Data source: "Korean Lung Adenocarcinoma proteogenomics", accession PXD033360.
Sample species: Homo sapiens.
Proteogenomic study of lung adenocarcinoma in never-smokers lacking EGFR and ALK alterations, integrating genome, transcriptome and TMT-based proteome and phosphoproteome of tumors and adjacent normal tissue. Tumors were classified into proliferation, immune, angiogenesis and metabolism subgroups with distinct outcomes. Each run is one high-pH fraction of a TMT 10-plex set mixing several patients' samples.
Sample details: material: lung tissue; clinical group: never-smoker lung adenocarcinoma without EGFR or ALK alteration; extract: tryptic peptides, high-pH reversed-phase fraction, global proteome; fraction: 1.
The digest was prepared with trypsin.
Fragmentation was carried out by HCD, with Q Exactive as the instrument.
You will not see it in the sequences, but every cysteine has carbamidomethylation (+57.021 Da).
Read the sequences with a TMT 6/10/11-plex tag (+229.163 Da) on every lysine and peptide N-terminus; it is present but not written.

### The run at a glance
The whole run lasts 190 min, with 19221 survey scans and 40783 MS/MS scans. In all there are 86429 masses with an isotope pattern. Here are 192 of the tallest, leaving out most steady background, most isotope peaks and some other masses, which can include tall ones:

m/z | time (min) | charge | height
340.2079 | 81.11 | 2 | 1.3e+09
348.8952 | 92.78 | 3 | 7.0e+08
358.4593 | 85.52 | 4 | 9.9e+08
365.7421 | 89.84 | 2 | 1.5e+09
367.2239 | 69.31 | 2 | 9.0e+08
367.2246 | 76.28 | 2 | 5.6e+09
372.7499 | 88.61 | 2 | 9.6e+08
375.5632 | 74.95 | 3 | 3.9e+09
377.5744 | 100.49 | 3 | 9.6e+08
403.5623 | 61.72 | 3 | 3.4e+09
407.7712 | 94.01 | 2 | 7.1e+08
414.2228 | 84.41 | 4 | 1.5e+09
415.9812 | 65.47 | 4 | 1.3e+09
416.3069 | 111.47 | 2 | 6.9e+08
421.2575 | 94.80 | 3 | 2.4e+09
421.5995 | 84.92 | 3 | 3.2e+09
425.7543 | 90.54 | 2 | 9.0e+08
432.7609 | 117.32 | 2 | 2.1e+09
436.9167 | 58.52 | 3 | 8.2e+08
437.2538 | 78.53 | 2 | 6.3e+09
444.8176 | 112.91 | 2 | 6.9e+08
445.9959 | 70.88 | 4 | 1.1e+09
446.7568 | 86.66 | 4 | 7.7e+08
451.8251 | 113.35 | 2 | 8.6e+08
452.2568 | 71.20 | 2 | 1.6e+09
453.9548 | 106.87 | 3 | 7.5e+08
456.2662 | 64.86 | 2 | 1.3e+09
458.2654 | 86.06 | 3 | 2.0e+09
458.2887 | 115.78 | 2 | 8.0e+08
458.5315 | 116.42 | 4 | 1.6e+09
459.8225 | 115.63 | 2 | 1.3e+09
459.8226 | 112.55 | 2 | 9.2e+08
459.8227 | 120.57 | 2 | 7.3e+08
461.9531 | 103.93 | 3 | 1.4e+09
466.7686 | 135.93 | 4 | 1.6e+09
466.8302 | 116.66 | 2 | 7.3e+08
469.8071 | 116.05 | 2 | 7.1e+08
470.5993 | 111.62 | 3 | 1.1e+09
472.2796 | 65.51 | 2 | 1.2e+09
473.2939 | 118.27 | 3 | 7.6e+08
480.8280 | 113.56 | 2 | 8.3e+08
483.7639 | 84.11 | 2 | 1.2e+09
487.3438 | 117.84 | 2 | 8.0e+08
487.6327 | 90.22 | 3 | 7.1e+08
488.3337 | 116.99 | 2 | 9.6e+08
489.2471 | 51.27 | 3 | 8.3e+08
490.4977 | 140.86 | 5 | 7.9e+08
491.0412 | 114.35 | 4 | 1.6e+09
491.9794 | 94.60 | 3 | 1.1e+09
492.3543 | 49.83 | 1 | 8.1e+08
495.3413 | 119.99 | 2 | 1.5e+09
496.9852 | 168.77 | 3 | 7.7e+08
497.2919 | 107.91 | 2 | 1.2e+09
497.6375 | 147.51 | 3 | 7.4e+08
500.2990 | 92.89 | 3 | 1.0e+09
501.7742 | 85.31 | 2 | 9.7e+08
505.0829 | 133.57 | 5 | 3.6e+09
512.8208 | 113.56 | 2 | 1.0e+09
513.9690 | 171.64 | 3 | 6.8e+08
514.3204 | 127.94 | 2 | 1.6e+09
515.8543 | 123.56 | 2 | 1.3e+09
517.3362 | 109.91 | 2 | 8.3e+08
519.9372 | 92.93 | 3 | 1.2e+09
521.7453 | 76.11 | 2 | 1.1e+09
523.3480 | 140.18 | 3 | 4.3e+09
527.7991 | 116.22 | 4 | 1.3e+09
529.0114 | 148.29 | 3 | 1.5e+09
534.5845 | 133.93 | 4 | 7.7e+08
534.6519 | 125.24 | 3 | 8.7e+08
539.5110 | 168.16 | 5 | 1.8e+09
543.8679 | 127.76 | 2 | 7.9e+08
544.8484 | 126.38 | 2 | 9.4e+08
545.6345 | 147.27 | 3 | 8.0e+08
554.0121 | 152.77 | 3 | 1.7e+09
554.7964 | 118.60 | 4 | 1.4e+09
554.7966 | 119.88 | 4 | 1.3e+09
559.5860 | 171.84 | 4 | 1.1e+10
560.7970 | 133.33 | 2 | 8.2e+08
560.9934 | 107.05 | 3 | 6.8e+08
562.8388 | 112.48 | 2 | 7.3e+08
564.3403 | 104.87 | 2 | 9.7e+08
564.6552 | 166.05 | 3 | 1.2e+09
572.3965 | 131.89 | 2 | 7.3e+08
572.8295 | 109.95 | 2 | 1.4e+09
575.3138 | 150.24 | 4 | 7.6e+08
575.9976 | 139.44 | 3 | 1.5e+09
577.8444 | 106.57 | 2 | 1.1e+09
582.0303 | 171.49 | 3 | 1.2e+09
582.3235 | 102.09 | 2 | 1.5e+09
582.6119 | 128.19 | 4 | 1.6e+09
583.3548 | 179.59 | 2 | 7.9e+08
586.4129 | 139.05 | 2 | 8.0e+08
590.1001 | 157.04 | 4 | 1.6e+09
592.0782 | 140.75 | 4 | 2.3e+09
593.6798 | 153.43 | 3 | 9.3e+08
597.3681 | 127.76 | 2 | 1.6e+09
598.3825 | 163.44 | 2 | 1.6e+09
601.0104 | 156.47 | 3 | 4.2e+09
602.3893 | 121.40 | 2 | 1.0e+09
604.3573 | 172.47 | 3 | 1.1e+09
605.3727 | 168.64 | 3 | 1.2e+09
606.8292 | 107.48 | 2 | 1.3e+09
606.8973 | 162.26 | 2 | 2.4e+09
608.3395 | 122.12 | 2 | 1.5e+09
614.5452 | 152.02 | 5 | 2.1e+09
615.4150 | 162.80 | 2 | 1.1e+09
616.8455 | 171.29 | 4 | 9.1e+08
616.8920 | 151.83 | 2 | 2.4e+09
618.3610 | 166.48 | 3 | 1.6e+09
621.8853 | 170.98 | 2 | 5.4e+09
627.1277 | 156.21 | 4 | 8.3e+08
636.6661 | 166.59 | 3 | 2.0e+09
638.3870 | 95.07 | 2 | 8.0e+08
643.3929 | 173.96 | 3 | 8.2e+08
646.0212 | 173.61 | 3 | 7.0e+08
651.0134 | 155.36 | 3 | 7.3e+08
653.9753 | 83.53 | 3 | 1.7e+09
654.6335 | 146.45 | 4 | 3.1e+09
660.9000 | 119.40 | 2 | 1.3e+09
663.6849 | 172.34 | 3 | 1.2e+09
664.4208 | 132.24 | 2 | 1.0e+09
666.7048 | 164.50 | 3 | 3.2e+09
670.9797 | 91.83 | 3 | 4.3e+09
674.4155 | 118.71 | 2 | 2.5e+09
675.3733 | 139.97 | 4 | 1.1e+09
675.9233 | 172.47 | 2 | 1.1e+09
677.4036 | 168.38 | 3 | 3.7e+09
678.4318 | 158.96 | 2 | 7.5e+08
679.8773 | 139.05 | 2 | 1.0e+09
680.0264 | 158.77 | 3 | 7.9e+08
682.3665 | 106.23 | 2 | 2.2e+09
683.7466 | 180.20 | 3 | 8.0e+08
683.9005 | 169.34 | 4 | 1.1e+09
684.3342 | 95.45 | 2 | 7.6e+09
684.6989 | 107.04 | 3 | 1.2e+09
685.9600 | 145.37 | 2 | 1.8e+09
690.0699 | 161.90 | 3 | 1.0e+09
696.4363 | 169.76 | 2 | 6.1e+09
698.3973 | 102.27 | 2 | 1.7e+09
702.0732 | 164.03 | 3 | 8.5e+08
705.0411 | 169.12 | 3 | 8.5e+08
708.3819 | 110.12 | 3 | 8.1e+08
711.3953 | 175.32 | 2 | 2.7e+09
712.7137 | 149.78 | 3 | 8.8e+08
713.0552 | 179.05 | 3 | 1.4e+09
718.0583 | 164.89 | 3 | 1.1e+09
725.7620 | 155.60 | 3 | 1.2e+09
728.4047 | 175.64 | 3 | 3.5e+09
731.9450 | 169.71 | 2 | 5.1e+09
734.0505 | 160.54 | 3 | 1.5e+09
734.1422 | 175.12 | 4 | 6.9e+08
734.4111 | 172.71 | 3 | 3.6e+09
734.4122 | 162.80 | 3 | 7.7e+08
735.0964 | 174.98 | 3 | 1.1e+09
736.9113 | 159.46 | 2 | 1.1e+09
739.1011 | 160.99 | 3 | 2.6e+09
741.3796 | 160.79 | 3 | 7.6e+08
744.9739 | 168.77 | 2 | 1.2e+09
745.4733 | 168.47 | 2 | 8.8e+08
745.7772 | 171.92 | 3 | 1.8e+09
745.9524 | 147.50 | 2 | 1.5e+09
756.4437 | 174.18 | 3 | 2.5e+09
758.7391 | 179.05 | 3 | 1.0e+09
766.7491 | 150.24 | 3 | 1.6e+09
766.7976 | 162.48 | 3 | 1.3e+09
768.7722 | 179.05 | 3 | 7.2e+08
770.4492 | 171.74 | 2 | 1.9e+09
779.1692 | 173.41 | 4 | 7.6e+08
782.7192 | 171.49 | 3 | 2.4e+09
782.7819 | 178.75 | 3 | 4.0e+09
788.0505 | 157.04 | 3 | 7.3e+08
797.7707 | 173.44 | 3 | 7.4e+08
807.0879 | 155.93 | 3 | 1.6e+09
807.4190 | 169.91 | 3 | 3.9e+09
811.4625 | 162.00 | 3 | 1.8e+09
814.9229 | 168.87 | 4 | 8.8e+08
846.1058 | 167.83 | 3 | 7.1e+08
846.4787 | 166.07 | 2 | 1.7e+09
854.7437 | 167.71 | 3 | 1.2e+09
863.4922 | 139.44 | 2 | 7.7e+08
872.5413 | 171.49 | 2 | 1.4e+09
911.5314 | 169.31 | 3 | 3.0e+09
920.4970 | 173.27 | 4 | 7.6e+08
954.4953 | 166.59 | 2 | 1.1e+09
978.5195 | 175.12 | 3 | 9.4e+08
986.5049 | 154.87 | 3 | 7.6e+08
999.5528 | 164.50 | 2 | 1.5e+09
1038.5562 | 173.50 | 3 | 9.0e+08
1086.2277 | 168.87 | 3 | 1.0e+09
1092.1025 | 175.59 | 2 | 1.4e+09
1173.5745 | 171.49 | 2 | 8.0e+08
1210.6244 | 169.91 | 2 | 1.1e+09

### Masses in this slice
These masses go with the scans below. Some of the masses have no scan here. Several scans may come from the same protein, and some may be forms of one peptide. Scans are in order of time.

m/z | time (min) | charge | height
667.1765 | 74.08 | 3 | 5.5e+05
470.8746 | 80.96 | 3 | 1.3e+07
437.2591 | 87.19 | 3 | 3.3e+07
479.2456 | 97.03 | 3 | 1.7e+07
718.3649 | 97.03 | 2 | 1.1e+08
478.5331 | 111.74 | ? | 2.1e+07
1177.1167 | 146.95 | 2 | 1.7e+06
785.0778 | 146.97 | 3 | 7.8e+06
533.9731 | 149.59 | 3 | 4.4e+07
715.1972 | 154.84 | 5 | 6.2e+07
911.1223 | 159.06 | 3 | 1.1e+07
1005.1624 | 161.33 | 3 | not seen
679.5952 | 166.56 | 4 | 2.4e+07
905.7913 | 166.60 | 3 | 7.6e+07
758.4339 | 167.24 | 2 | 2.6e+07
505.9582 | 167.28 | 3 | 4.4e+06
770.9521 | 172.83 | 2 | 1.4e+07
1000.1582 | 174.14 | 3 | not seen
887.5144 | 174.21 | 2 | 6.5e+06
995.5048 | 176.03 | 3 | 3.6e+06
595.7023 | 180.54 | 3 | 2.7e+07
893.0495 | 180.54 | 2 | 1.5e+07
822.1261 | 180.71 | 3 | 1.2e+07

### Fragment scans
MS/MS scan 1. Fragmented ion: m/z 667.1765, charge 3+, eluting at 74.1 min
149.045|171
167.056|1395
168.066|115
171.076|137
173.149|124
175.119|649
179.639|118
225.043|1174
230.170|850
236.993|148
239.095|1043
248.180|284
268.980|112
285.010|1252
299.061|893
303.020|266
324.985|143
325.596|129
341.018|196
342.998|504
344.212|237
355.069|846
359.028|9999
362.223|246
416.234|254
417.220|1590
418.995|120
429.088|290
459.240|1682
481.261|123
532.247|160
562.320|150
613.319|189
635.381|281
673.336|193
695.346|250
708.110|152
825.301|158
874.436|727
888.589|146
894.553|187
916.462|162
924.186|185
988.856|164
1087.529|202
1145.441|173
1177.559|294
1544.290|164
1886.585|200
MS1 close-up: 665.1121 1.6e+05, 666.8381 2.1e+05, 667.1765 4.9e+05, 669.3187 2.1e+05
Assignments: none
Ranked matches: unknown

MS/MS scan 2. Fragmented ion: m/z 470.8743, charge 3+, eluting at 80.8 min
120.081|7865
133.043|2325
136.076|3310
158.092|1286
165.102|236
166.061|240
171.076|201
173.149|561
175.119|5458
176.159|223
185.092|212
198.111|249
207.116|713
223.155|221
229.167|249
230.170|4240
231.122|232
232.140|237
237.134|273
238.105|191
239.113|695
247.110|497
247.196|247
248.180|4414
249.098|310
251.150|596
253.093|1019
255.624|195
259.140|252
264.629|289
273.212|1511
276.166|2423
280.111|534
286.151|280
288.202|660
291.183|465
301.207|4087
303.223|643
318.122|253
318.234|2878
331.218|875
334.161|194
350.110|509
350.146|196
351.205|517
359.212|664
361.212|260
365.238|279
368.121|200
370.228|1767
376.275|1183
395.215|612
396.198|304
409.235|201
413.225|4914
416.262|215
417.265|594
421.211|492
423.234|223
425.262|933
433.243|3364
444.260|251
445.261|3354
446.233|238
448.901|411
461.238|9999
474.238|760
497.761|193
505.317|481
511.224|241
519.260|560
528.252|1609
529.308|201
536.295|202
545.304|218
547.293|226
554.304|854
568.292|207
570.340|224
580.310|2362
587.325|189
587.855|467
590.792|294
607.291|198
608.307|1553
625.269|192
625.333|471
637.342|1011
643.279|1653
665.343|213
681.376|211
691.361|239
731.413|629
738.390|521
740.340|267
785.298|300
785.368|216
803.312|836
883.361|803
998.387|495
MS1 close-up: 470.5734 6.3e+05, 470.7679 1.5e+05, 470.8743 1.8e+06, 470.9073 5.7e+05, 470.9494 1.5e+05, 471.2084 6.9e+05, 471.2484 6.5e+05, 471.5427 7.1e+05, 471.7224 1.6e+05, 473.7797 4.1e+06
Assignments: {"175.119": "y1", "276.166": "y2", "413.225": "y3", "207.116": "y3++", "528.252": "y4", "264.629": "y4++", "643.279": "y5", "803.312": "y6", "301.207": "b1", "461.238": "b2", "608.307": "b3", "883.361": "b5", "998.387": "b6", "158.092": "y1-NH3", "259.140": "y2-NH3", "395.215": "y3-H2O", "396.198": "y3-NH3", "198.111": "y3-H2O++", "511.224": "y4-NH3", "255.624": "y4-H2O++", "625.269": "y5-H2O", "785.298": "y6-H2O", "273.212": "a1", "433.243": "a2", "580.310": "a3", "239.113": "internal-HT", "253.093": "internal-DH", "368.121": "internal-DDH", "120.081": "immonium F", "133.043": "immonium C(cam)", "230.170": "whole tag"}
Ranked matches:
#1 ACFCDDHTR (99%)

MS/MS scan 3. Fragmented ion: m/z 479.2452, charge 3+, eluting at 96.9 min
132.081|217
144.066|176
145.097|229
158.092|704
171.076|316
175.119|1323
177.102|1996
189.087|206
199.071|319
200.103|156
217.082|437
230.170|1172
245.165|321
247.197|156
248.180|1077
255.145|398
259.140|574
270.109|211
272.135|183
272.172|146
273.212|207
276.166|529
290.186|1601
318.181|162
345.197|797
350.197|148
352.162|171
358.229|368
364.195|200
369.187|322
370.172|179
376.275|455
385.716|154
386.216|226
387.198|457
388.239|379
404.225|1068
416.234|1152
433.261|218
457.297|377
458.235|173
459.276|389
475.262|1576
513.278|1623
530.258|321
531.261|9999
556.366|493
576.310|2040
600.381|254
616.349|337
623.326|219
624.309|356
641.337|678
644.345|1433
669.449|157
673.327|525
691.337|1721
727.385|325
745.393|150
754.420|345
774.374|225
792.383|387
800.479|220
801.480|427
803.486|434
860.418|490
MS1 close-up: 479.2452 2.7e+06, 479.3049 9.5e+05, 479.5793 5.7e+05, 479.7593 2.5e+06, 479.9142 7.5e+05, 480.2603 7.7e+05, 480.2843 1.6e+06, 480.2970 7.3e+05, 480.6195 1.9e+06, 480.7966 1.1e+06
Assignments: {"175.119": "y1", "276.166": "y2", "404.225": "y3", "475.262": "y4", "576.310": "y5", "691.337": "y6", "792.383": "y7", "345.197": "b1", "416.234": "b2", "531.261": "b3", "644.345": "b4", "745.393": "b5", "860.418": "b6", "158.092": "y1-NH3", "259.140": "y2-NH3", "386.216": "y3-H2O", "387.198": "y3-NH3", "458.235": "y4-NH3", "673.327": "y6-H2O", "774.374": "y7-H2O", "727.385": "b5-H2O", "388.239": "a2", "616.349": "a4", "189.087": "internal-TD-CO", "199.071": "internal-TD-H2O", "200.103": "internal-AQ", "217.082": "internal-TD", "230.170": "whole tag"}
Ranked matches:
#1 DADLTDTAQTR (99%)

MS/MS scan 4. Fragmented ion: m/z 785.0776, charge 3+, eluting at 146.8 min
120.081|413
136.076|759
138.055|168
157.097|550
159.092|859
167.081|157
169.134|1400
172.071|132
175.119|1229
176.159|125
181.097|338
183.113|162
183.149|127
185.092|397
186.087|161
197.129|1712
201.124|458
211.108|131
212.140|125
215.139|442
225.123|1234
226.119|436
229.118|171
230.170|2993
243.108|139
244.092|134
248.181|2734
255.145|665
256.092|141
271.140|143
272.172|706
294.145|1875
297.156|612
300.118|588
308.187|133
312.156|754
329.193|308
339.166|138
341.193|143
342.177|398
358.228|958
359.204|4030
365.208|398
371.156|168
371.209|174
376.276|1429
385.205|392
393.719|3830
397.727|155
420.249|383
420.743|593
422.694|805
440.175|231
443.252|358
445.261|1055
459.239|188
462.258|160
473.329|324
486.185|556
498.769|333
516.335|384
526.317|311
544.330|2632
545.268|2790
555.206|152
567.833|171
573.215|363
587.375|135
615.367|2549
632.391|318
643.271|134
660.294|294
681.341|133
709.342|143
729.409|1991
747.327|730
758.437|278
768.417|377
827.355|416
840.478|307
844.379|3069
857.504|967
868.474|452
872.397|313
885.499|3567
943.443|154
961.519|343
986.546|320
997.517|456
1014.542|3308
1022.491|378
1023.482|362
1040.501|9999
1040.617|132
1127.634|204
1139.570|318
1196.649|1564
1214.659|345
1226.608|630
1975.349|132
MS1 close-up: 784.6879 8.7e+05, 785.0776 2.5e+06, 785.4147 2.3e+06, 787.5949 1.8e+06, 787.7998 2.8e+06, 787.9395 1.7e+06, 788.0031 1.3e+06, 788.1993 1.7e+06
Assignments: {"175.119": "y1", "272.172": "y2", "359.204": "y3", "545.268": "y5", "660.294": "y6", "747.327": "y7", "844.379": "y8", "422.694": "y8++", "943.443": "y9", "1040.501": "y10", "1139.570": "y11", "1226.608": "y12", "358.228": "b1", "445.261": "b2", "544.330": "b3", "615.367": "b4", "729.409": "b5", "885.499": "b7", "1014.542": "b8", "1127.634": "b9", "1214.659": "b10", "255.145": "y2-NH3", "341.193": "y3-H2O", "342.177": "y3-NH3", "643.271": "y6-NH3", "827.355": "y8-NH3", "1022.491": "y10-H2O", "1023.482": "y10-NH3", "526.317": "b3-H2O", "768.417": "b6-H2O", "868.474": "b7-NH3", "997.517": "b8-NH3", "1196.649": "b10-H2O", "516.335": "a3", "587.375": "a4", "857.504": "a7", "986.546": "a8", "157.097": "internal-GV", "167.081": "internal-PS-H2O", "169.134": "internal-VP-CO", "172.071": "internal-NG", "183.113": "internal-IS-H2O", "185.092": "internal-PS", "186.087": "internal-AN", "197.129": "internal-VP", "201.124": "internal-IS", "211.108": "internal-VE-H2O", "229.118": "internal-VE", "243.108": "internal-ANG", "271.140": "internal-NGV", "300.118": "internal-PSD", "371.156": "internal-PSDA", "486.185": "internal-PSDAD", "573.215": "internal-PSDADS", "230.170": "whole tag"}
Ranked matches:
#1 QSVANGVEISVPVPSDADSPR (99%)

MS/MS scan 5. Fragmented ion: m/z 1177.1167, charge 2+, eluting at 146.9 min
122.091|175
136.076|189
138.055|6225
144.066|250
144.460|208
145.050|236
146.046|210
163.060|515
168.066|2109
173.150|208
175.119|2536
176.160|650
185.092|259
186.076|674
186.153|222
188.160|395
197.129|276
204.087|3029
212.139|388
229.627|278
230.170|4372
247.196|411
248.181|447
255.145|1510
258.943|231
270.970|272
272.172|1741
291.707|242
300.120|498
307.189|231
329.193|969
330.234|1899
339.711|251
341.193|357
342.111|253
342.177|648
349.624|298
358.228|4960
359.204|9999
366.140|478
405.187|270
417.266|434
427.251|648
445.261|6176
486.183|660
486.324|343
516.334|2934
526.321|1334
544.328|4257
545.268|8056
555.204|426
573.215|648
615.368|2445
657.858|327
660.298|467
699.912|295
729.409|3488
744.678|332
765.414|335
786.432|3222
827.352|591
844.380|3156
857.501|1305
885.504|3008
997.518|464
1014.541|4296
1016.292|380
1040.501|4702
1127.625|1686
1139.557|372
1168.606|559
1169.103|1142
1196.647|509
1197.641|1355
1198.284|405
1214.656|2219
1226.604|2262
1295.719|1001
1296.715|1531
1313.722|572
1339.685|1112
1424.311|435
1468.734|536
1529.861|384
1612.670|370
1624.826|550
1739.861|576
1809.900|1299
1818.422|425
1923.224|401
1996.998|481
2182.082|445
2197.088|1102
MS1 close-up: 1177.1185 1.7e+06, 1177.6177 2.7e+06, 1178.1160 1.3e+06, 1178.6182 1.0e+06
The same neutral mass as scan 4, at another charge and at about the same time. Recurring here: scan 4's y1, y2, y3, y5, y6, y8, y10 and y12.
Assignments: {"175.119": "y1", "272.172": "y2", "359.204": "y3", "545.268": "y5", "660.298": "y6", "844.380": "y8", "1040.501": "y10", "1226.604": "y12", "1339.685": "y13", "1468.734": "y14", "1624.826": "y16", "1809.900": "y18", "358.228": "b1", "445.261": "b2", "544.328": "b3", "615.368": "b4", "729.409": "b5", "786.432": "b6", "885.504": "b7", "1014.541": "b8", "1127.625": "b9", "1214.656": "b10", "1313.722": "b11", "255.145": "y2-NH3", "341.193": "y3-H2O", "342.177": "y3-NH3", "827.352": "y8-NH3", "427.251": "b2-H2O", "526.321": "b3-H2O", "997.518": "b8-NH3", "1196.647": "b10-H2O", "1197.641": "b10-NH3", "1295.719": "b11-H2O", "330.234": "a1", "417.266": "a2", "516.334": "a3", "857.501": "a7", "1168.606": "p-NH3++", "185.092": "internal-PS", "197.129": "internal-VP", "300.120": "internal-PSD", "486.183": "internal-PSDAD", "573.215": "internal-PSDADS", "230.170": "whole tag", "1169.103": "p-NH3++ 13C", "1296.715": "b11-H2O 13C"}
Ranked matches:
#1 QSVANGVEISVPVPSDADSPR (99%)

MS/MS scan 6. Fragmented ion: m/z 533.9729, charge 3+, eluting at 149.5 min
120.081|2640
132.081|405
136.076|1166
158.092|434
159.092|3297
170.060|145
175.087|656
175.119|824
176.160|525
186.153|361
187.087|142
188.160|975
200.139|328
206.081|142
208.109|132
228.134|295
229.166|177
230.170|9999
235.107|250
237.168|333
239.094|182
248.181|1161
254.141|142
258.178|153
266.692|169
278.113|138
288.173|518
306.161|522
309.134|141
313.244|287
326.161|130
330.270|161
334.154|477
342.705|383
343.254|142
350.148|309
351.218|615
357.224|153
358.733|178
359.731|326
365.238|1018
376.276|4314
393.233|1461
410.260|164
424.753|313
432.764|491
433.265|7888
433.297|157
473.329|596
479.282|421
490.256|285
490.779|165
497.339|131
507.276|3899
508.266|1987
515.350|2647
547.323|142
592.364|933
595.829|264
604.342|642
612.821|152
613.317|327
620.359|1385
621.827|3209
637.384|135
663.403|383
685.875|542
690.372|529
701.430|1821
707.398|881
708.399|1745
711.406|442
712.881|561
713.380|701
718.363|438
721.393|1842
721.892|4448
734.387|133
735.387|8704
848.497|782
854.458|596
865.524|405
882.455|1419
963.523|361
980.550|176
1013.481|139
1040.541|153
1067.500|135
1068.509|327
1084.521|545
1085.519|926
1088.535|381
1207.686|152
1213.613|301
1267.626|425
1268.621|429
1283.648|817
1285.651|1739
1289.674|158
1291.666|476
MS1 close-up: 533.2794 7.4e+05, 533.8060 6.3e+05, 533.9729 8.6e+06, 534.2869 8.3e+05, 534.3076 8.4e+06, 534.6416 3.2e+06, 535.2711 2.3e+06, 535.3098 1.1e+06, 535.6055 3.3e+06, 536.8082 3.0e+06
Assignments: {"376.276": "y1", "266.692": "y2++", "359.731": "y3++", "865.524": "y4", "433.265": "y4++", "980.550": "y5", "490.779": "y5++", "547.323": "y6++", "1207.686": "y7", "604.342": "y7++", "393.233": "b1", "507.276": "b2", "620.359": "b3", "735.387": "b4", "882.455": "b5", "612.821": "b7++", "515.350": "y2-NH3", "258.178": "y2-NH3++", "701.430": "y3-NH3", "351.218": "y3-NH3++", "848.497": "y4-NH3", "424.753": "y4-NH3++", "963.523": "y5-NH3", "595.829": "y7-NH3++", "718.363": "b4-NH3", "365.238": "a1", "479.282": "a2", "592.364": "a3", "854.458": "a5", "200.139": "internal-NL-CO", "228.134": "internal-NL", "306.161": "internal-FW-CO", "334.154": "internal-FW", "490.256": "internal-FWR", "120.081": "immonium F", "136.076": "immonium Y", "159.092": "immonium W", "230.170": "whole tag"}
Ranked matches:
#1 YNLDFWRK (99%)

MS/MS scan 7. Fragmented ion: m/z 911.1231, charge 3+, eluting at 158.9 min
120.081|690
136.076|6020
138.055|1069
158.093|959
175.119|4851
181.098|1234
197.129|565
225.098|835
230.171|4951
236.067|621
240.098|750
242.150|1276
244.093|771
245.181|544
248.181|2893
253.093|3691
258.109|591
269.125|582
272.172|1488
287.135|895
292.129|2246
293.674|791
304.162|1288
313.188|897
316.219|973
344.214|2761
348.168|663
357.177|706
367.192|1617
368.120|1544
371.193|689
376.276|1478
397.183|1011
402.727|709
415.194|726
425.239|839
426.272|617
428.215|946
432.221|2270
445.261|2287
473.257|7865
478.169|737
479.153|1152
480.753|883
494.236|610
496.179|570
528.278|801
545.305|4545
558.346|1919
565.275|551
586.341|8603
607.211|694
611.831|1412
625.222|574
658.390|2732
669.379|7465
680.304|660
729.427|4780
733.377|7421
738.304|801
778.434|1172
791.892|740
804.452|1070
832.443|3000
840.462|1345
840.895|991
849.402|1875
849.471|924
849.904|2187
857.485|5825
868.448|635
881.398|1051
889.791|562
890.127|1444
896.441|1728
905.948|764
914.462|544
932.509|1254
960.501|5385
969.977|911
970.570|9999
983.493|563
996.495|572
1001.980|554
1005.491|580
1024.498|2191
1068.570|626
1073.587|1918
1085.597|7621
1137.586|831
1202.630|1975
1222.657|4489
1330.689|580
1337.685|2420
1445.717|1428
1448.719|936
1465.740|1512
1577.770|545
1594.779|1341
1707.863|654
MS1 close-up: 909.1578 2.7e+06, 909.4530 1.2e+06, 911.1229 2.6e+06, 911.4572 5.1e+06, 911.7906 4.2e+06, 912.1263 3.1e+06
Assignments: {"175.119": "y1", "304.162": "y2", "432.221": "y3", "545.305": "y4", "658.390": "y5", "729.427": "y6", "857.485": "y7", "970.570": "y8", "1085.597": "y9", "1222.657": "y10", "611.831": "y10++", "1337.685": "y11", "1465.740": "y12", "1594.779": "y13", "1707.863": "y14", "344.214": "b1", "473.257": "b2", "586.341": "b3", "733.377": "b4", "896.441": "b5", "1024.498": "b6", "1137.586": "b7", "881.398": "b12++", "1001.980": "b14++", "158.093": "y1-NH3", "287.135": "y2-NH3", "415.194": "y3-NH3", "528.278": "y4-NH3", "840.462": "y7-NH3", "1068.570": "y9-NH3", "1448.719": "y12-NH3", "1577.770": "y13-NH3", "669.379": "b4-CH4SO", "832.443": "b5-CH4SO", "960.501": "b6-CH4SO", "1073.587": "b7-CH4SO", "1202.630": "b8-CH4SO", "1330.689": "b9-CH4SO", "1445.717": "b10-CH4SO", "316.219": "a1", "445.261": "a2", "558.346": "a3", "868.448": "a5", "889.791": "p-CH4SO+++", "225.098": "internal-DH-CO", "240.098": "internal-EQ-H2O", "242.150": "internal-QL", "244.093": "internal-QD", "253.093": "internal-DH", "258.109": "internal-EQ", "292.129": "internal-YQ", "313.188": "internal-LQA", "357.177": "internal-DLQ", "368.120": "internal-DHD", "371.193": "internal-QLE", "426.272": "internal-LQAI", "428.215": "internal-DLQA", "494.236": "internal-HDLQ", "496.179": "internal-QDHD", "136.076": "immonium Y", "230.171": "whole tag", "890.127": "p-CH4SO+++ 13C"}
Ranked matches:
#1 NELM(+15.99)YQLEQDHDLQAILQER (99%)

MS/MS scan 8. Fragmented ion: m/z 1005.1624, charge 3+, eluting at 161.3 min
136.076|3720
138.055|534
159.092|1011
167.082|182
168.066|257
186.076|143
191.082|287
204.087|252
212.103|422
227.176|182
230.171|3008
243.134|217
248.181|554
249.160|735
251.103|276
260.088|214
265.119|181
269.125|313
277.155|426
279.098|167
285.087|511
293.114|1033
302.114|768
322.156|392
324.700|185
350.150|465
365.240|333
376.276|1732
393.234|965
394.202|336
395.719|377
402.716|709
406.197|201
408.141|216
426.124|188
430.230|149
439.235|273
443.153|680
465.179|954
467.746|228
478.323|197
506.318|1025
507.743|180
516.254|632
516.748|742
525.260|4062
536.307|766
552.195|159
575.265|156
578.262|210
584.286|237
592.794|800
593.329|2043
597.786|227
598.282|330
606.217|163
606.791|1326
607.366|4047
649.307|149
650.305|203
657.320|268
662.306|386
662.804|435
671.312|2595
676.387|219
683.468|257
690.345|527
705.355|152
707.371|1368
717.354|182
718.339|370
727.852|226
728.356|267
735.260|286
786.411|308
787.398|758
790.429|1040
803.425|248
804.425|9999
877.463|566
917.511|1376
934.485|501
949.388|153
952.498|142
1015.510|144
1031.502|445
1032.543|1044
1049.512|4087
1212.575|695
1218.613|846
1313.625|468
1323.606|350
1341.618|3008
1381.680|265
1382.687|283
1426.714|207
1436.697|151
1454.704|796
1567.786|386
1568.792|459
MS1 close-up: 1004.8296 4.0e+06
Assignments: {"376.276": "y1", "536.307": "y2", "593.329": "y3", "707.371": "y4", "804.425": "y5", "402.716": "y5++", "917.511": "y6", "1032.543": "y7", "1218.613": "y8", "1381.680": "y9", "393.234": "b1", "506.318": "b2", "690.345": "y4-NH3", "787.398": "y5-NH3", "394.202": "y5-NH3++", "1015.510": "y7-NH3", "676.387": "b4-CH4SO", "790.429": "b5-CH4SO", "877.463": "b6-CH4SO", "934.485": "b7-CH4SO", "1049.512": "b8-CH4SO", "1212.575": "b9-CH4SO", "1341.618": "b10-CH4SO", "1454.704": "b11-CH4SO", "1567.786": "b12-CH4SO", "365.240": "a1", "478.323": "a2", "260.088": "internal-SGD", "269.125": "internal-PNG", "406.197": "internal-YEI", "408.141": "internal-DYE", "465.179": "internal-YWD", "578.262": "internal-LYWD", "136.076": "immonium Y", "159.092": "immonium W", "230.171": "whole tag", "1382.687": "y9 13C", "1568.792": "b12-CH4SO 13C"}
Ranked matches:
#1 YIM(+15.99)SNSGDYEILYWDIPNGCK picked at isotope +1 (85%)

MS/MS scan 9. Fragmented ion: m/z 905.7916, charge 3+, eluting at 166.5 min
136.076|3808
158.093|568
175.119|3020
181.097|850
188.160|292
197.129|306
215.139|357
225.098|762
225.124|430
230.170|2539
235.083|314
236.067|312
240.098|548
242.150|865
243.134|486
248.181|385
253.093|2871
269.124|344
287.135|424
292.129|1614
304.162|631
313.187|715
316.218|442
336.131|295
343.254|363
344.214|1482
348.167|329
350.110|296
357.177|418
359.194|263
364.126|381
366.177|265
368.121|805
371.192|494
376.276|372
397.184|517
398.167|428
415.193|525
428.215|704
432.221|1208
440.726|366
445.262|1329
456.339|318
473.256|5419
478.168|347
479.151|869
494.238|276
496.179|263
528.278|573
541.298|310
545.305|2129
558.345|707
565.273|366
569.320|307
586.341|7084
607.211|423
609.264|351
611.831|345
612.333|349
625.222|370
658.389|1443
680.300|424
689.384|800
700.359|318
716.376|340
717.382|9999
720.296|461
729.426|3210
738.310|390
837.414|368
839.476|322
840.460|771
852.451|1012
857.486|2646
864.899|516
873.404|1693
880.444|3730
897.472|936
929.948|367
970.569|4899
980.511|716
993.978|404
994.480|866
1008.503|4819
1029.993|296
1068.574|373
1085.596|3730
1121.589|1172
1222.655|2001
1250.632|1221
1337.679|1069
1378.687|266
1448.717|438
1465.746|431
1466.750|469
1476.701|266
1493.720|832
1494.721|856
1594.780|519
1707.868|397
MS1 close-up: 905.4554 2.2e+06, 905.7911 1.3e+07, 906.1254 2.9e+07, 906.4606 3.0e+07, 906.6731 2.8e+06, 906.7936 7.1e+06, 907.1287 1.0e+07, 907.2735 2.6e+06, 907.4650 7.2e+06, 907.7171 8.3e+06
Compared with scan 7, this peptide measures about 15.99 Da lighter. Recurring here: scan 7's y8, y9, y10, y10++, y11, y12, y13 and y14. Shifted by that mass, divided by the ion's charge: scan 7's b4 to 717.382, b5 to 880.444, b6 to 1008.503, b7 to 1121.589, b12++ to 873.404.
Assignments: {"175.119": "y1", "304.162": "y2", "432.221": "y3", "545.305": "y4", "658.389": "y5", "729.426": "y6", "857.486": "y7", "970.569": "y8", "1085.596": "y9", "1222.655": "y10", "611.831": "y10++", "1337.679": "y11", "1465.746": "y12", "1594.780": "y13", "1707.868": "y14", "344.214": "b1", "473.256": "b2", "586.341": "b3", "717.382": "b4", "880.444": "b5", "1008.503": "b6", "1121.589": "b7", "1250.632": "b8", "1378.687": "b9", "1493.720": "b10", "873.404": "b12++", "929.948": "b13++", "993.978": "b14++", "158.093": "y1-NH3", "287.135": "y2-NH3", "415.193": "y3-NH3", "528.278": "y4-NH3", "839.476": "y7-H2O", "840.460": "y7-NH3", "1068.574": "y9-NH3", "1448.717": "y12-NH3", "700.359": "b4-NH3", "1476.701": "b10-NH3", "864.899": "b12-NH3++", "316.218": "a1", "445.262": "a2", "558.345": "a3", "689.384": "a4", "852.451": "a5", "980.511": "a6", "215.139": "internal-EL-CO", "225.098": "internal-DH-CO", "225.124": "internal-EL-H2O", "242.150": "internal-QL", "243.134": "internal-EL", "253.093": "internal-DH", "292.129": "internal-YQ", "313.187": "internal-LQA", "357.177": "internal-DLQ", "366.177": "internal-HDL", "368.121": "internal-DHD", "371.192": "internal-QLE", "428.215": "internal-DLQA", "494.238": "internal-HDLQ", "496.179": "internal-QDHD", "136.076": "immonium Y", "230.170": "whole tag", "612.333": "y10++ 13C", "994.480": "b14++ 13C", "1466.750": "y12 13C", "1494.721": "b10 13C"}
Ranked matches:
#1 NELMYQLEQDHDLQAILQER (99%)

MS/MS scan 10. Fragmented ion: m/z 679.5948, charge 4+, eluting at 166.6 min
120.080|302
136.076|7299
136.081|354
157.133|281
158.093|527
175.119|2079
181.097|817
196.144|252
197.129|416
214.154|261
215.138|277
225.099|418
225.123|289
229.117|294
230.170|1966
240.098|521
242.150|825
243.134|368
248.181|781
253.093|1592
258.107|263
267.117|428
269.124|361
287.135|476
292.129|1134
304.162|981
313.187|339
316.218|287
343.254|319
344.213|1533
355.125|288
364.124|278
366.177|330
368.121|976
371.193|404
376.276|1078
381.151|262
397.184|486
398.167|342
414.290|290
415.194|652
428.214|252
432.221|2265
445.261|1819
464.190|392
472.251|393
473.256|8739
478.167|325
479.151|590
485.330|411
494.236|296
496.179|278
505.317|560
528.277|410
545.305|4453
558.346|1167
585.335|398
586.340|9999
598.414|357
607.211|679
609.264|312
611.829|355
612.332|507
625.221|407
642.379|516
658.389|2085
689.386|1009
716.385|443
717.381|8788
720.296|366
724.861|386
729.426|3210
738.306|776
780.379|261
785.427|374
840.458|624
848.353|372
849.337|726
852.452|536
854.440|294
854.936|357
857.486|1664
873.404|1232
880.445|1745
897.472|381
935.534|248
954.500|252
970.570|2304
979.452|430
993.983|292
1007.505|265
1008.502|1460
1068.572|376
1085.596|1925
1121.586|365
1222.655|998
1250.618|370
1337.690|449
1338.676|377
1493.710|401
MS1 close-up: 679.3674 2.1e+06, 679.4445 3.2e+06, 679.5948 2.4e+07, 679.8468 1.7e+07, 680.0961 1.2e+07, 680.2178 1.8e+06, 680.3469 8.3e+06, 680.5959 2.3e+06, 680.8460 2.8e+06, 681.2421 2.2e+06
The same neutral mass as scan 9, in a different charge state and at about the same time. Shared peaks include scan 9's y5, y6, y7, y8, y9, y10, y10++ and y11.
Assignments: {"175.119": "y1", "304.162": "y2", "432.221": "y3", "545.305": "y4", "658.389": "y5", "729.426": "y6", "857.486": "y7", "970.570": "y8", "1085.596": "y9", "1222.655": "y10", "611.829": "y10++", "1337.690": "y11", "854.440": "y14++", "344.213": "b1", "473.256": "b2", "586.340": "b3", "717.381": "b4", "880.445": "b5", "1008.502": "b6", "1121.586": "b7", "1493.710": "b10", "873.404": "b12++", "993.983": "b14++", "158.093": "y1-NH3", "287.135": "y2-NH3", "415.194": "y3-NH3", "528.277": "y4-NH3", "840.458": "y7-NH3", "1068.572": "y9-NH3", "724.861": "y12-NH3++", "316.218": "a1", "445.261": "a2", "558.346": "a3", "689.386": "a4", "852.452": "a5", "214.154": "internal-QL-CO", "215.138": "internal-EL-CO", "225.099": "internal-DH-CO", "225.123": "internal-EL-H2O", "229.117": "internal-DL", "240.098": "internal-EQ-H2O", "242.150": "internal-QL", "243.134": "internal-EL", "253.093": "internal-DH", "258.107": "internal-EQ", "292.129": "internal-YQ", "313.187": "internal-LQA", "366.177": "internal-HDL", "368.121": "internal-DHD", "371.193": "internal-QLE", "381.151": "internal-QDH", "428.214": "internal-DLQA", "494.236": "internal-HDLQ", "496.179": "internal-QDHD", "136.076": "immonium Y", "230.170": "whole tag", "612.332": "y10++ 13C", "854.936": "y14++ 13C"}
Ranked matches:
#1 NELMYQLEQDHDLQAILQER (99%)

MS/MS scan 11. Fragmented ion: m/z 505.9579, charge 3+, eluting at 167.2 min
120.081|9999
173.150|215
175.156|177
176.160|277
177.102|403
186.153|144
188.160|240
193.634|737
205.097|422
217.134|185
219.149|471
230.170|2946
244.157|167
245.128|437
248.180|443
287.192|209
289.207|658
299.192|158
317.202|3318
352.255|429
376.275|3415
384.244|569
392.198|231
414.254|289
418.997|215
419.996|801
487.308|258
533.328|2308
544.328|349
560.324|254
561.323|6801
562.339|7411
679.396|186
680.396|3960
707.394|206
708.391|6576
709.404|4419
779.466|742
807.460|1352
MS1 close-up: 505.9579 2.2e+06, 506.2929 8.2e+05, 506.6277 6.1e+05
Assignments: {"376.275": "y1", "562.339": "y3", "709.404": "y4", "317.202": "b1", "414.254": "b2", "561.323": "b3", "708.391": "b4", "807.460": "b5", "487.308": "y2-H2O", "244.157": "y2-H2O++", "544.328": "y3-H2O", "289.207": "a1", "533.328": "a3", "680.396": "a4", "779.466": "a5", "177.102": "internal-FG-CO", "205.097": "internal-FG", "217.134": "internal-PF-CO", "245.128": "internal-PF", "392.198": "internal-PFF", "120.081": "immonium F", "230.170": "whole tag"}
Ranked matches:
#1 SPFFVFGEK (99%)

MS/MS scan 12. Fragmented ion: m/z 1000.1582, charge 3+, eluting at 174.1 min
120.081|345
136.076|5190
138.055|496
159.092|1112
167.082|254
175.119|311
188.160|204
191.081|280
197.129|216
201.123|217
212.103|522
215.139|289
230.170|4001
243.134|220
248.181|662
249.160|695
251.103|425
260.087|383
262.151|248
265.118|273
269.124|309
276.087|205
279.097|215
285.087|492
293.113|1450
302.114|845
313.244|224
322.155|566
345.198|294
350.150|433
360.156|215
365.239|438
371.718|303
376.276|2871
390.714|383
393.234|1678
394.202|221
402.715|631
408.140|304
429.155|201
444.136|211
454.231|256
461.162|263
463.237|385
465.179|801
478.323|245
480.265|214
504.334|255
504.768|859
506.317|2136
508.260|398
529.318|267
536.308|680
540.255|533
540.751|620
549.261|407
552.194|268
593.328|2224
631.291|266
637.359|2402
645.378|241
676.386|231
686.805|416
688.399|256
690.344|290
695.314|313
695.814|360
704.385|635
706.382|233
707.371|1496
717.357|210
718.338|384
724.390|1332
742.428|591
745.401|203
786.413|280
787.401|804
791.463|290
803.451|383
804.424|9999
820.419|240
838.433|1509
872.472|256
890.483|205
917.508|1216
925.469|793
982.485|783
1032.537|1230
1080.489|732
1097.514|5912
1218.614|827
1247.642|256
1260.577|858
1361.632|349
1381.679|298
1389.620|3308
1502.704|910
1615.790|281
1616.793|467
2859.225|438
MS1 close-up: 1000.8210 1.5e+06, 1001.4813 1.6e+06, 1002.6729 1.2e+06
Assignments: {"376.276": "y1", "536.308": "y2", "593.328": "y3", "707.371": "y4", "804.424": "y5", "402.715": "y5++", "917.508": "y6", "1032.537": "y7", "1218.614": "y8", "1381.679": "y9", "393.234": "b1", "506.317": "b2", "637.359": "b3", "724.390": "b4", "838.433": "b5", "925.469": "b6", "982.485": "b7", "1097.514": "b8", "1260.577": "b9", "1389.620": "b10", "1502.704": "b11", "1615.790": "b12", "690.344": "y4-NH3", "787.401": "y5-NH3", "394.202": "y5-NH3++", "508.260": "y7-NH3++", "706.382": "b4-H2O", "820.419": "b5-H2O", "1080.489": "b8-NH3", "365.239": "a1", "478.323": "a2", "1361.632": "a10", "212.103": "internal-PN", "215.139": "internal-EI-CO", "243.134": "internal-EI", "251.103": "internal-DY-CO", "260.087": "internal-SGD", "265.118": "internal-YE-CO", "269.124": "internal-PNG", "279.097": "internal-DY", "293.113": "internal-YE", "302.114": "internal-WD", "322.155": "internal-YW-CO", "350.150": "internal-YW", "408.140": "internal-DYE", "429.155": "internal-PNGC", "463.237": "internal-LYW", "465.179": "internal-YWD", "136.076": "immonium Y", "159.092": "immonium W", "230.170": "whole tag", "1616.793": "b12 13C"}
Ranked matches:
#1 YIMSNSGDYEILYWDIPNGCK picked at isotope +2 (99%)

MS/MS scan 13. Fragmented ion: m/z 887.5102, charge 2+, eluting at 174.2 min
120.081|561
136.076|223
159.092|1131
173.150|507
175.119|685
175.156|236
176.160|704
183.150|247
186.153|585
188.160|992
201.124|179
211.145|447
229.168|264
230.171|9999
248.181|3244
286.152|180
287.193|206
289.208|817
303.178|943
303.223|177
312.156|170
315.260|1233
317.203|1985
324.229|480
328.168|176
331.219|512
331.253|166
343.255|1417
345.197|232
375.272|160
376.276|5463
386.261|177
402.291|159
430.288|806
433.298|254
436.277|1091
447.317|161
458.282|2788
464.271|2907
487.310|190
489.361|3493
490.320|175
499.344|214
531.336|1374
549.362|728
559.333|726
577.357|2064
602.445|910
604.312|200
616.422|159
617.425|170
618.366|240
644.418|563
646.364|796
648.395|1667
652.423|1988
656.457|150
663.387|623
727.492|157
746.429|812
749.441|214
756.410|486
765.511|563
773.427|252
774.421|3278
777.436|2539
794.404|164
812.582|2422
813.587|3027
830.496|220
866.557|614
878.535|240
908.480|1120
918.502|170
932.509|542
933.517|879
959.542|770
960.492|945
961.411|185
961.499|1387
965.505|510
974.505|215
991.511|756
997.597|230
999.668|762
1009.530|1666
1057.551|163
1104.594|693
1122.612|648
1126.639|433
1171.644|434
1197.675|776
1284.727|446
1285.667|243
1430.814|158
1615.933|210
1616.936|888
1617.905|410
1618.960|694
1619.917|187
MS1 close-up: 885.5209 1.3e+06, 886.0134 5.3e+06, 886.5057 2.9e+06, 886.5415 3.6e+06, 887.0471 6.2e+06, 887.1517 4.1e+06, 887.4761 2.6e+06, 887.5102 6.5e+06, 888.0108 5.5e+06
Assignments: {"376.276": "y1", "489.361": "y2", "652.423": "y3", "765.511": "y4", "866.557": "y5", "997.597": "y6", "1126.639": "y7", "1197.675": "y8", "317.203": "b1", "464.271": "b2", "577.357": "b3", "648.395": "b4", "777.436": "b5", "908.480": "b6", "1009.530": "b7", "1122.612": "b8", "1285.667": "b9", "991.511": "b7-H2O", "1104.594": "b8-H2O", "289.208": "a1", "436.277": "a2", "549.362": "a3", "749.441": "a5", "120.081": "immonium F", "136.076": "immonium Y", "230.171": "whole tag"}
Ranked matches:
#1 SFIAEMTIYIK (90%)

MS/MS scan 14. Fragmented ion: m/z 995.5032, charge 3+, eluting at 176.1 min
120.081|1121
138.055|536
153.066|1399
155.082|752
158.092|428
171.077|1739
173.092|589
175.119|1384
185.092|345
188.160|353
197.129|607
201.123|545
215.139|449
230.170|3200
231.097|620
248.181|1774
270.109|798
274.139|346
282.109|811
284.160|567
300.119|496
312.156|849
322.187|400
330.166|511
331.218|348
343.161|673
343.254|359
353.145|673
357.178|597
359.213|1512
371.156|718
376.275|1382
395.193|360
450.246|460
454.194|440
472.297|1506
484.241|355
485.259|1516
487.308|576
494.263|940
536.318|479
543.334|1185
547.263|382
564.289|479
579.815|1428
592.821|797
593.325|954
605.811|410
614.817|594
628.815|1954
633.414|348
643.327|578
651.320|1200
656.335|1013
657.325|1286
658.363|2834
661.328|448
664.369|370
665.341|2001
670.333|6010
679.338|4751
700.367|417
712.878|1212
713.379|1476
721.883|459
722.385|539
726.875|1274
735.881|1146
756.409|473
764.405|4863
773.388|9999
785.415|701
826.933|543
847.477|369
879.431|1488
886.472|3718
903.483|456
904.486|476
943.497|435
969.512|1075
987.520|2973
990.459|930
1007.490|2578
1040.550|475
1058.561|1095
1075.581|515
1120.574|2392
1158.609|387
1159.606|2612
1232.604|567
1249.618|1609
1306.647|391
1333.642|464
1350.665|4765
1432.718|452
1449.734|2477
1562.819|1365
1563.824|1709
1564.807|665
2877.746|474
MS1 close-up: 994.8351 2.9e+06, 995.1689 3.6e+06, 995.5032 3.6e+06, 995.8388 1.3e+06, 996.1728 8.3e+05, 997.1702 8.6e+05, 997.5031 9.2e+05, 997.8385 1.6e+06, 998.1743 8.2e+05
Assignments: {"175.119": "y1", "322.187": "y2", "450.246": "y3", "564.289": "y4", "651.320": "y5", "764.405": "y6", "879.431": "y7", "1007.490": "y8", "1120.574": "y9", "1249.618": "y10", "1350.665": "y11", "1449.734": "y12", "1562.819": "y13", "359.213": "b1", "472.297": "b2", "543.334": "b3", "658.363": "b4", "773.388": "b5", "886.472": "b6", "987.520": "b7", "1058.561": "b8", "158.092": "y1-NH3", "547.263": "y4-NH3", "990.459": "y8-NH3", "1333.642": "y11-NH3", "1432.718": "y12-NH3", "969.512": "b7-H2O", "1040.550": "b8-H2O", "331.218": "a1", "155.082": "internal-TA-H2O", "173.092": "internal-TA", "197.129": "internal-IT-H2O", "201.123": "internal-VT", "215.139": "internal-IT", "231.097": "internal-TE", "312.156": "internal-DIT-H2O", "330.166": "internal-DIT", "357.178": "internal-LQD", "120.081": "immonium F", "230.170": "whole tag", "1563.824": "y13 13C"}
Ranked matches:
#1 ELADDITAM(+15.99)DTLVTELQDLSNQFR picked at isotope +1 (90%)

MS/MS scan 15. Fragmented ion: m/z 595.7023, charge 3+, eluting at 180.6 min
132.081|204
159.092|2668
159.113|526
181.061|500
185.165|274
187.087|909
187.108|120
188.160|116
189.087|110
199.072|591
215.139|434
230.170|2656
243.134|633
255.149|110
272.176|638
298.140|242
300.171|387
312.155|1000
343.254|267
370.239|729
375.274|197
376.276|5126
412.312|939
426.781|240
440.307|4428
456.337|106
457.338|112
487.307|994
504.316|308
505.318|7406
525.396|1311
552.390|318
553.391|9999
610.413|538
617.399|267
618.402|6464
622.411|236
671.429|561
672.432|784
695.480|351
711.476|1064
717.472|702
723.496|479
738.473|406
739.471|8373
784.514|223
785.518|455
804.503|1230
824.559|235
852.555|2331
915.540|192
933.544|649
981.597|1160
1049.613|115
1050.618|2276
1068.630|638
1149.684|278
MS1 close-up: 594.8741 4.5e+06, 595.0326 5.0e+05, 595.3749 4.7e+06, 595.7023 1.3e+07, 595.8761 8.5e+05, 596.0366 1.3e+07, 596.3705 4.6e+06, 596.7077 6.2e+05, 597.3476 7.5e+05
Assignments: {"376.276": "y1", "505.318": "y2", "618.402": "y3", "717.472": "y4", "804.503": "y5", "933.544": "y6", "440.307": "b2", "553.391": "b3", "739.471": "b4", "852.555": "b5", "981.597": "b6", "1068.630": "b7", "487.307": "y2-H2O", "915.540": "y6-H2O", "1050.618": "b7-H2O", "1149.684": "b8-H2O", "412.312": "a2", "525.396": "a3", "711.476": "a4", "824.559": "a5", "159.113": "internal-SV-CO", "187.108": "internal-SV", "215.139": "internal-IE-CO", "243.134": "internal-IE", "272.176": "internal-IW-CO", "300.171": "internal-IW", "159.092": "immonium W", "230.170": "whole tag"}
Ranked matches:
#1 PLIWIESVIEK (99%)

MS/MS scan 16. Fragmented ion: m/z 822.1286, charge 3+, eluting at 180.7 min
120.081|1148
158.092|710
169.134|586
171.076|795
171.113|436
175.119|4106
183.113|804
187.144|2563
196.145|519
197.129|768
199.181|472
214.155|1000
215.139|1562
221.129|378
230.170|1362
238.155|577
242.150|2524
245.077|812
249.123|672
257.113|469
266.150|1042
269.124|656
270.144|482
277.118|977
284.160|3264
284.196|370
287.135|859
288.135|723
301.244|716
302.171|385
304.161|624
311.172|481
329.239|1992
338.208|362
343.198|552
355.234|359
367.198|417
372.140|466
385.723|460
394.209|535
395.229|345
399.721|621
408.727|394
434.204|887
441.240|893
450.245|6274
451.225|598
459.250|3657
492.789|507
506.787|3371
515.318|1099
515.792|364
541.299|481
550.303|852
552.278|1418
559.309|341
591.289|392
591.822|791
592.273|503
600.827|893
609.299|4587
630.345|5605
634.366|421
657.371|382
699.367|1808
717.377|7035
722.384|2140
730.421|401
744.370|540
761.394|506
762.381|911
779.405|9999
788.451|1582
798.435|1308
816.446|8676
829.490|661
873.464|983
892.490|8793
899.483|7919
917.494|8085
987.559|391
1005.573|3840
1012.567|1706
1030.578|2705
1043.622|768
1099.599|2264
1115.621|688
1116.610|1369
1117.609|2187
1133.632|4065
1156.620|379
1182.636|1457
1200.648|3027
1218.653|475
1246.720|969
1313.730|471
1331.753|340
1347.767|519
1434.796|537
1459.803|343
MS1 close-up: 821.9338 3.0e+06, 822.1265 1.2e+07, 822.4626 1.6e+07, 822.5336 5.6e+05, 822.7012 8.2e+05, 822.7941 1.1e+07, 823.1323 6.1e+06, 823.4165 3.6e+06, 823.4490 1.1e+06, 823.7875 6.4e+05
Assignments: {"175.119": "y1", "304.161": "y2", "451.225": "y3", "552.278": "y4", "609.299": "y5", "722.384": "y6", "779.405": "y7", "892.490": "y8", "1005.573": "y9", "1133.632": "y10", "1246.720": "y11", "1347.767": "y12", "1434.796": "y13", "329.239": "b1", "515.318": "b2", "630.345": "b3", "717.377": "b4", "816.446": "b5", "917.494": "b6", "1030.578": "b7", "1117.609": "b8", "1218.653": "b9", "1331.753": "b10", "1459.803": "b11", "158.092": "y1-NH3", "287.135": "y2-NH3", "434.204": "y3-NH3", "591.289": "y5-H2O", "592.273": "y5-NH3", "761.394": "y7-H2O", "762.381": "y7-NH3", "987.559": "y9-H2O", "1115.621": "y10-H2O", "1116.610": "y10-NH3", "699.367": "b4-H2O", "798.435": "b5-H2O", "899.483": "b6-H2O", "1012.567": "b7-H2O", "1099.599": "b8-H2O", "1200.648": "b9-H2O", "1313.730": "b10-H2O", "301.244": "a1", "788.451": "a5", "171.113": "internal-IG", "187.144": "internal-TL-CO", "197.129": "internal-TL-H2O", "214.155": "internal-LQ-CO", "215.139": "internal-TL", "221.129": "internal-TF-CO", "242.150": "internal-LQ", "249.123": "internal-TF", "277.118": "internal-FE", "284.160": "internal-TLS-H2O", "284.196": "internal-IIG", "302.171": "internal-TLS", "343.198": "internal-TLQ", "355.234": "internal-LQI", "120.081": "immonium F", "230.170": "whole tag"}
Ranked matches:
#1 VWDSVTLSTLQIIGLGTFER (99%)

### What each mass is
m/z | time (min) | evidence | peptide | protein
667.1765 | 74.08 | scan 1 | unlabelled | -
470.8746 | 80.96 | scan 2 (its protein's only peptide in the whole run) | ACFCDDHTR | ZNF330 (rests on one peptide)
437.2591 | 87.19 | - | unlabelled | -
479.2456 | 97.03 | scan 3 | DADLTDTAQTR | GFUS
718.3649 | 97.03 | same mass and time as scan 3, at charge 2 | DADLTDTAQTR | GFUS
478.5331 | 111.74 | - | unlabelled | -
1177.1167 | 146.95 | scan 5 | QSVANGVEISVPVPSDADSPR | AP1M2
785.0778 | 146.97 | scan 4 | QSVANGVEISVPVPSDADSPR | AP1M2
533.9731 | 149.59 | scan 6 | YNLDFWRK | GFUS
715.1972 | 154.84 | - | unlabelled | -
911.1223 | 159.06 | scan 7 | NELM(+15.99)YQLEQDHDLQAILQER | DHX9
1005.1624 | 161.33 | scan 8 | YIM(+15.99)SNSGDYEILYWDIPNGCK picked at isotope +1 | EML4
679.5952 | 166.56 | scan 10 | NELMYQLEQDHDLQAILQER | DHX9
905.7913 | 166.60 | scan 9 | NELMYQLEQDHDLQAILQER | DHX9
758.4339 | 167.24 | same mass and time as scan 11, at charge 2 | SPFFVFGEK | DHX9
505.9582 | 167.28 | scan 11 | SPFFVFGEK | DHX9
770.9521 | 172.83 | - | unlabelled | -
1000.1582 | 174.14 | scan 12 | YIMSNSGDYEILYWDIPNGCK picked at isotope +2 | EML4
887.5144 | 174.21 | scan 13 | SFIAEMTIYIK | DHX9
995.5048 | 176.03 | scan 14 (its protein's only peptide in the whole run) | ELADDITAM(+15.99)DTLVTELQDLSNQFR picked at isotope +1 | TTC27 (rests on one peptide)
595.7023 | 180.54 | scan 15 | PLIWIESVIEK | AP1M2 (or a close relative)
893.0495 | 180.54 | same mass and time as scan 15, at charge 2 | PLIWIESVIEK | AP1M2 (or a close relative)
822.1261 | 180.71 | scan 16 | VWDSVTLSTLQIIGLGTFER | EML4

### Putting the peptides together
- Scans 3 and 6: 2 peptides of GDP-L-fucose synthase (GFUS, Q13630). These scans cover residues 45-55 and 82-89 of its 321 residues.
- Scans 4, 5 and 15: 2 peptides of AP-1 complex subunit mu-2 (AP1M2, Q9Y6Q5). These scans cover residues 275-285 and 304-324 of its 423 residues. 1 of the peptides could also come from a close relative.
- Scans 7, 9, 10, 11 and 13: 3 peptides of ATP-dependent RNA helicase A (DHX9, Q08211). These scans cover residues 210-220, 366-385 and 1040-1048 of its 1270 residues.
- Scans 8, 12 and 16: 2 peptides of Echinoderm microtubule-associated protein-like 4 (EML4, Q9HC35). These scans cover residues 345-364 and 735-755 of its 981 residues.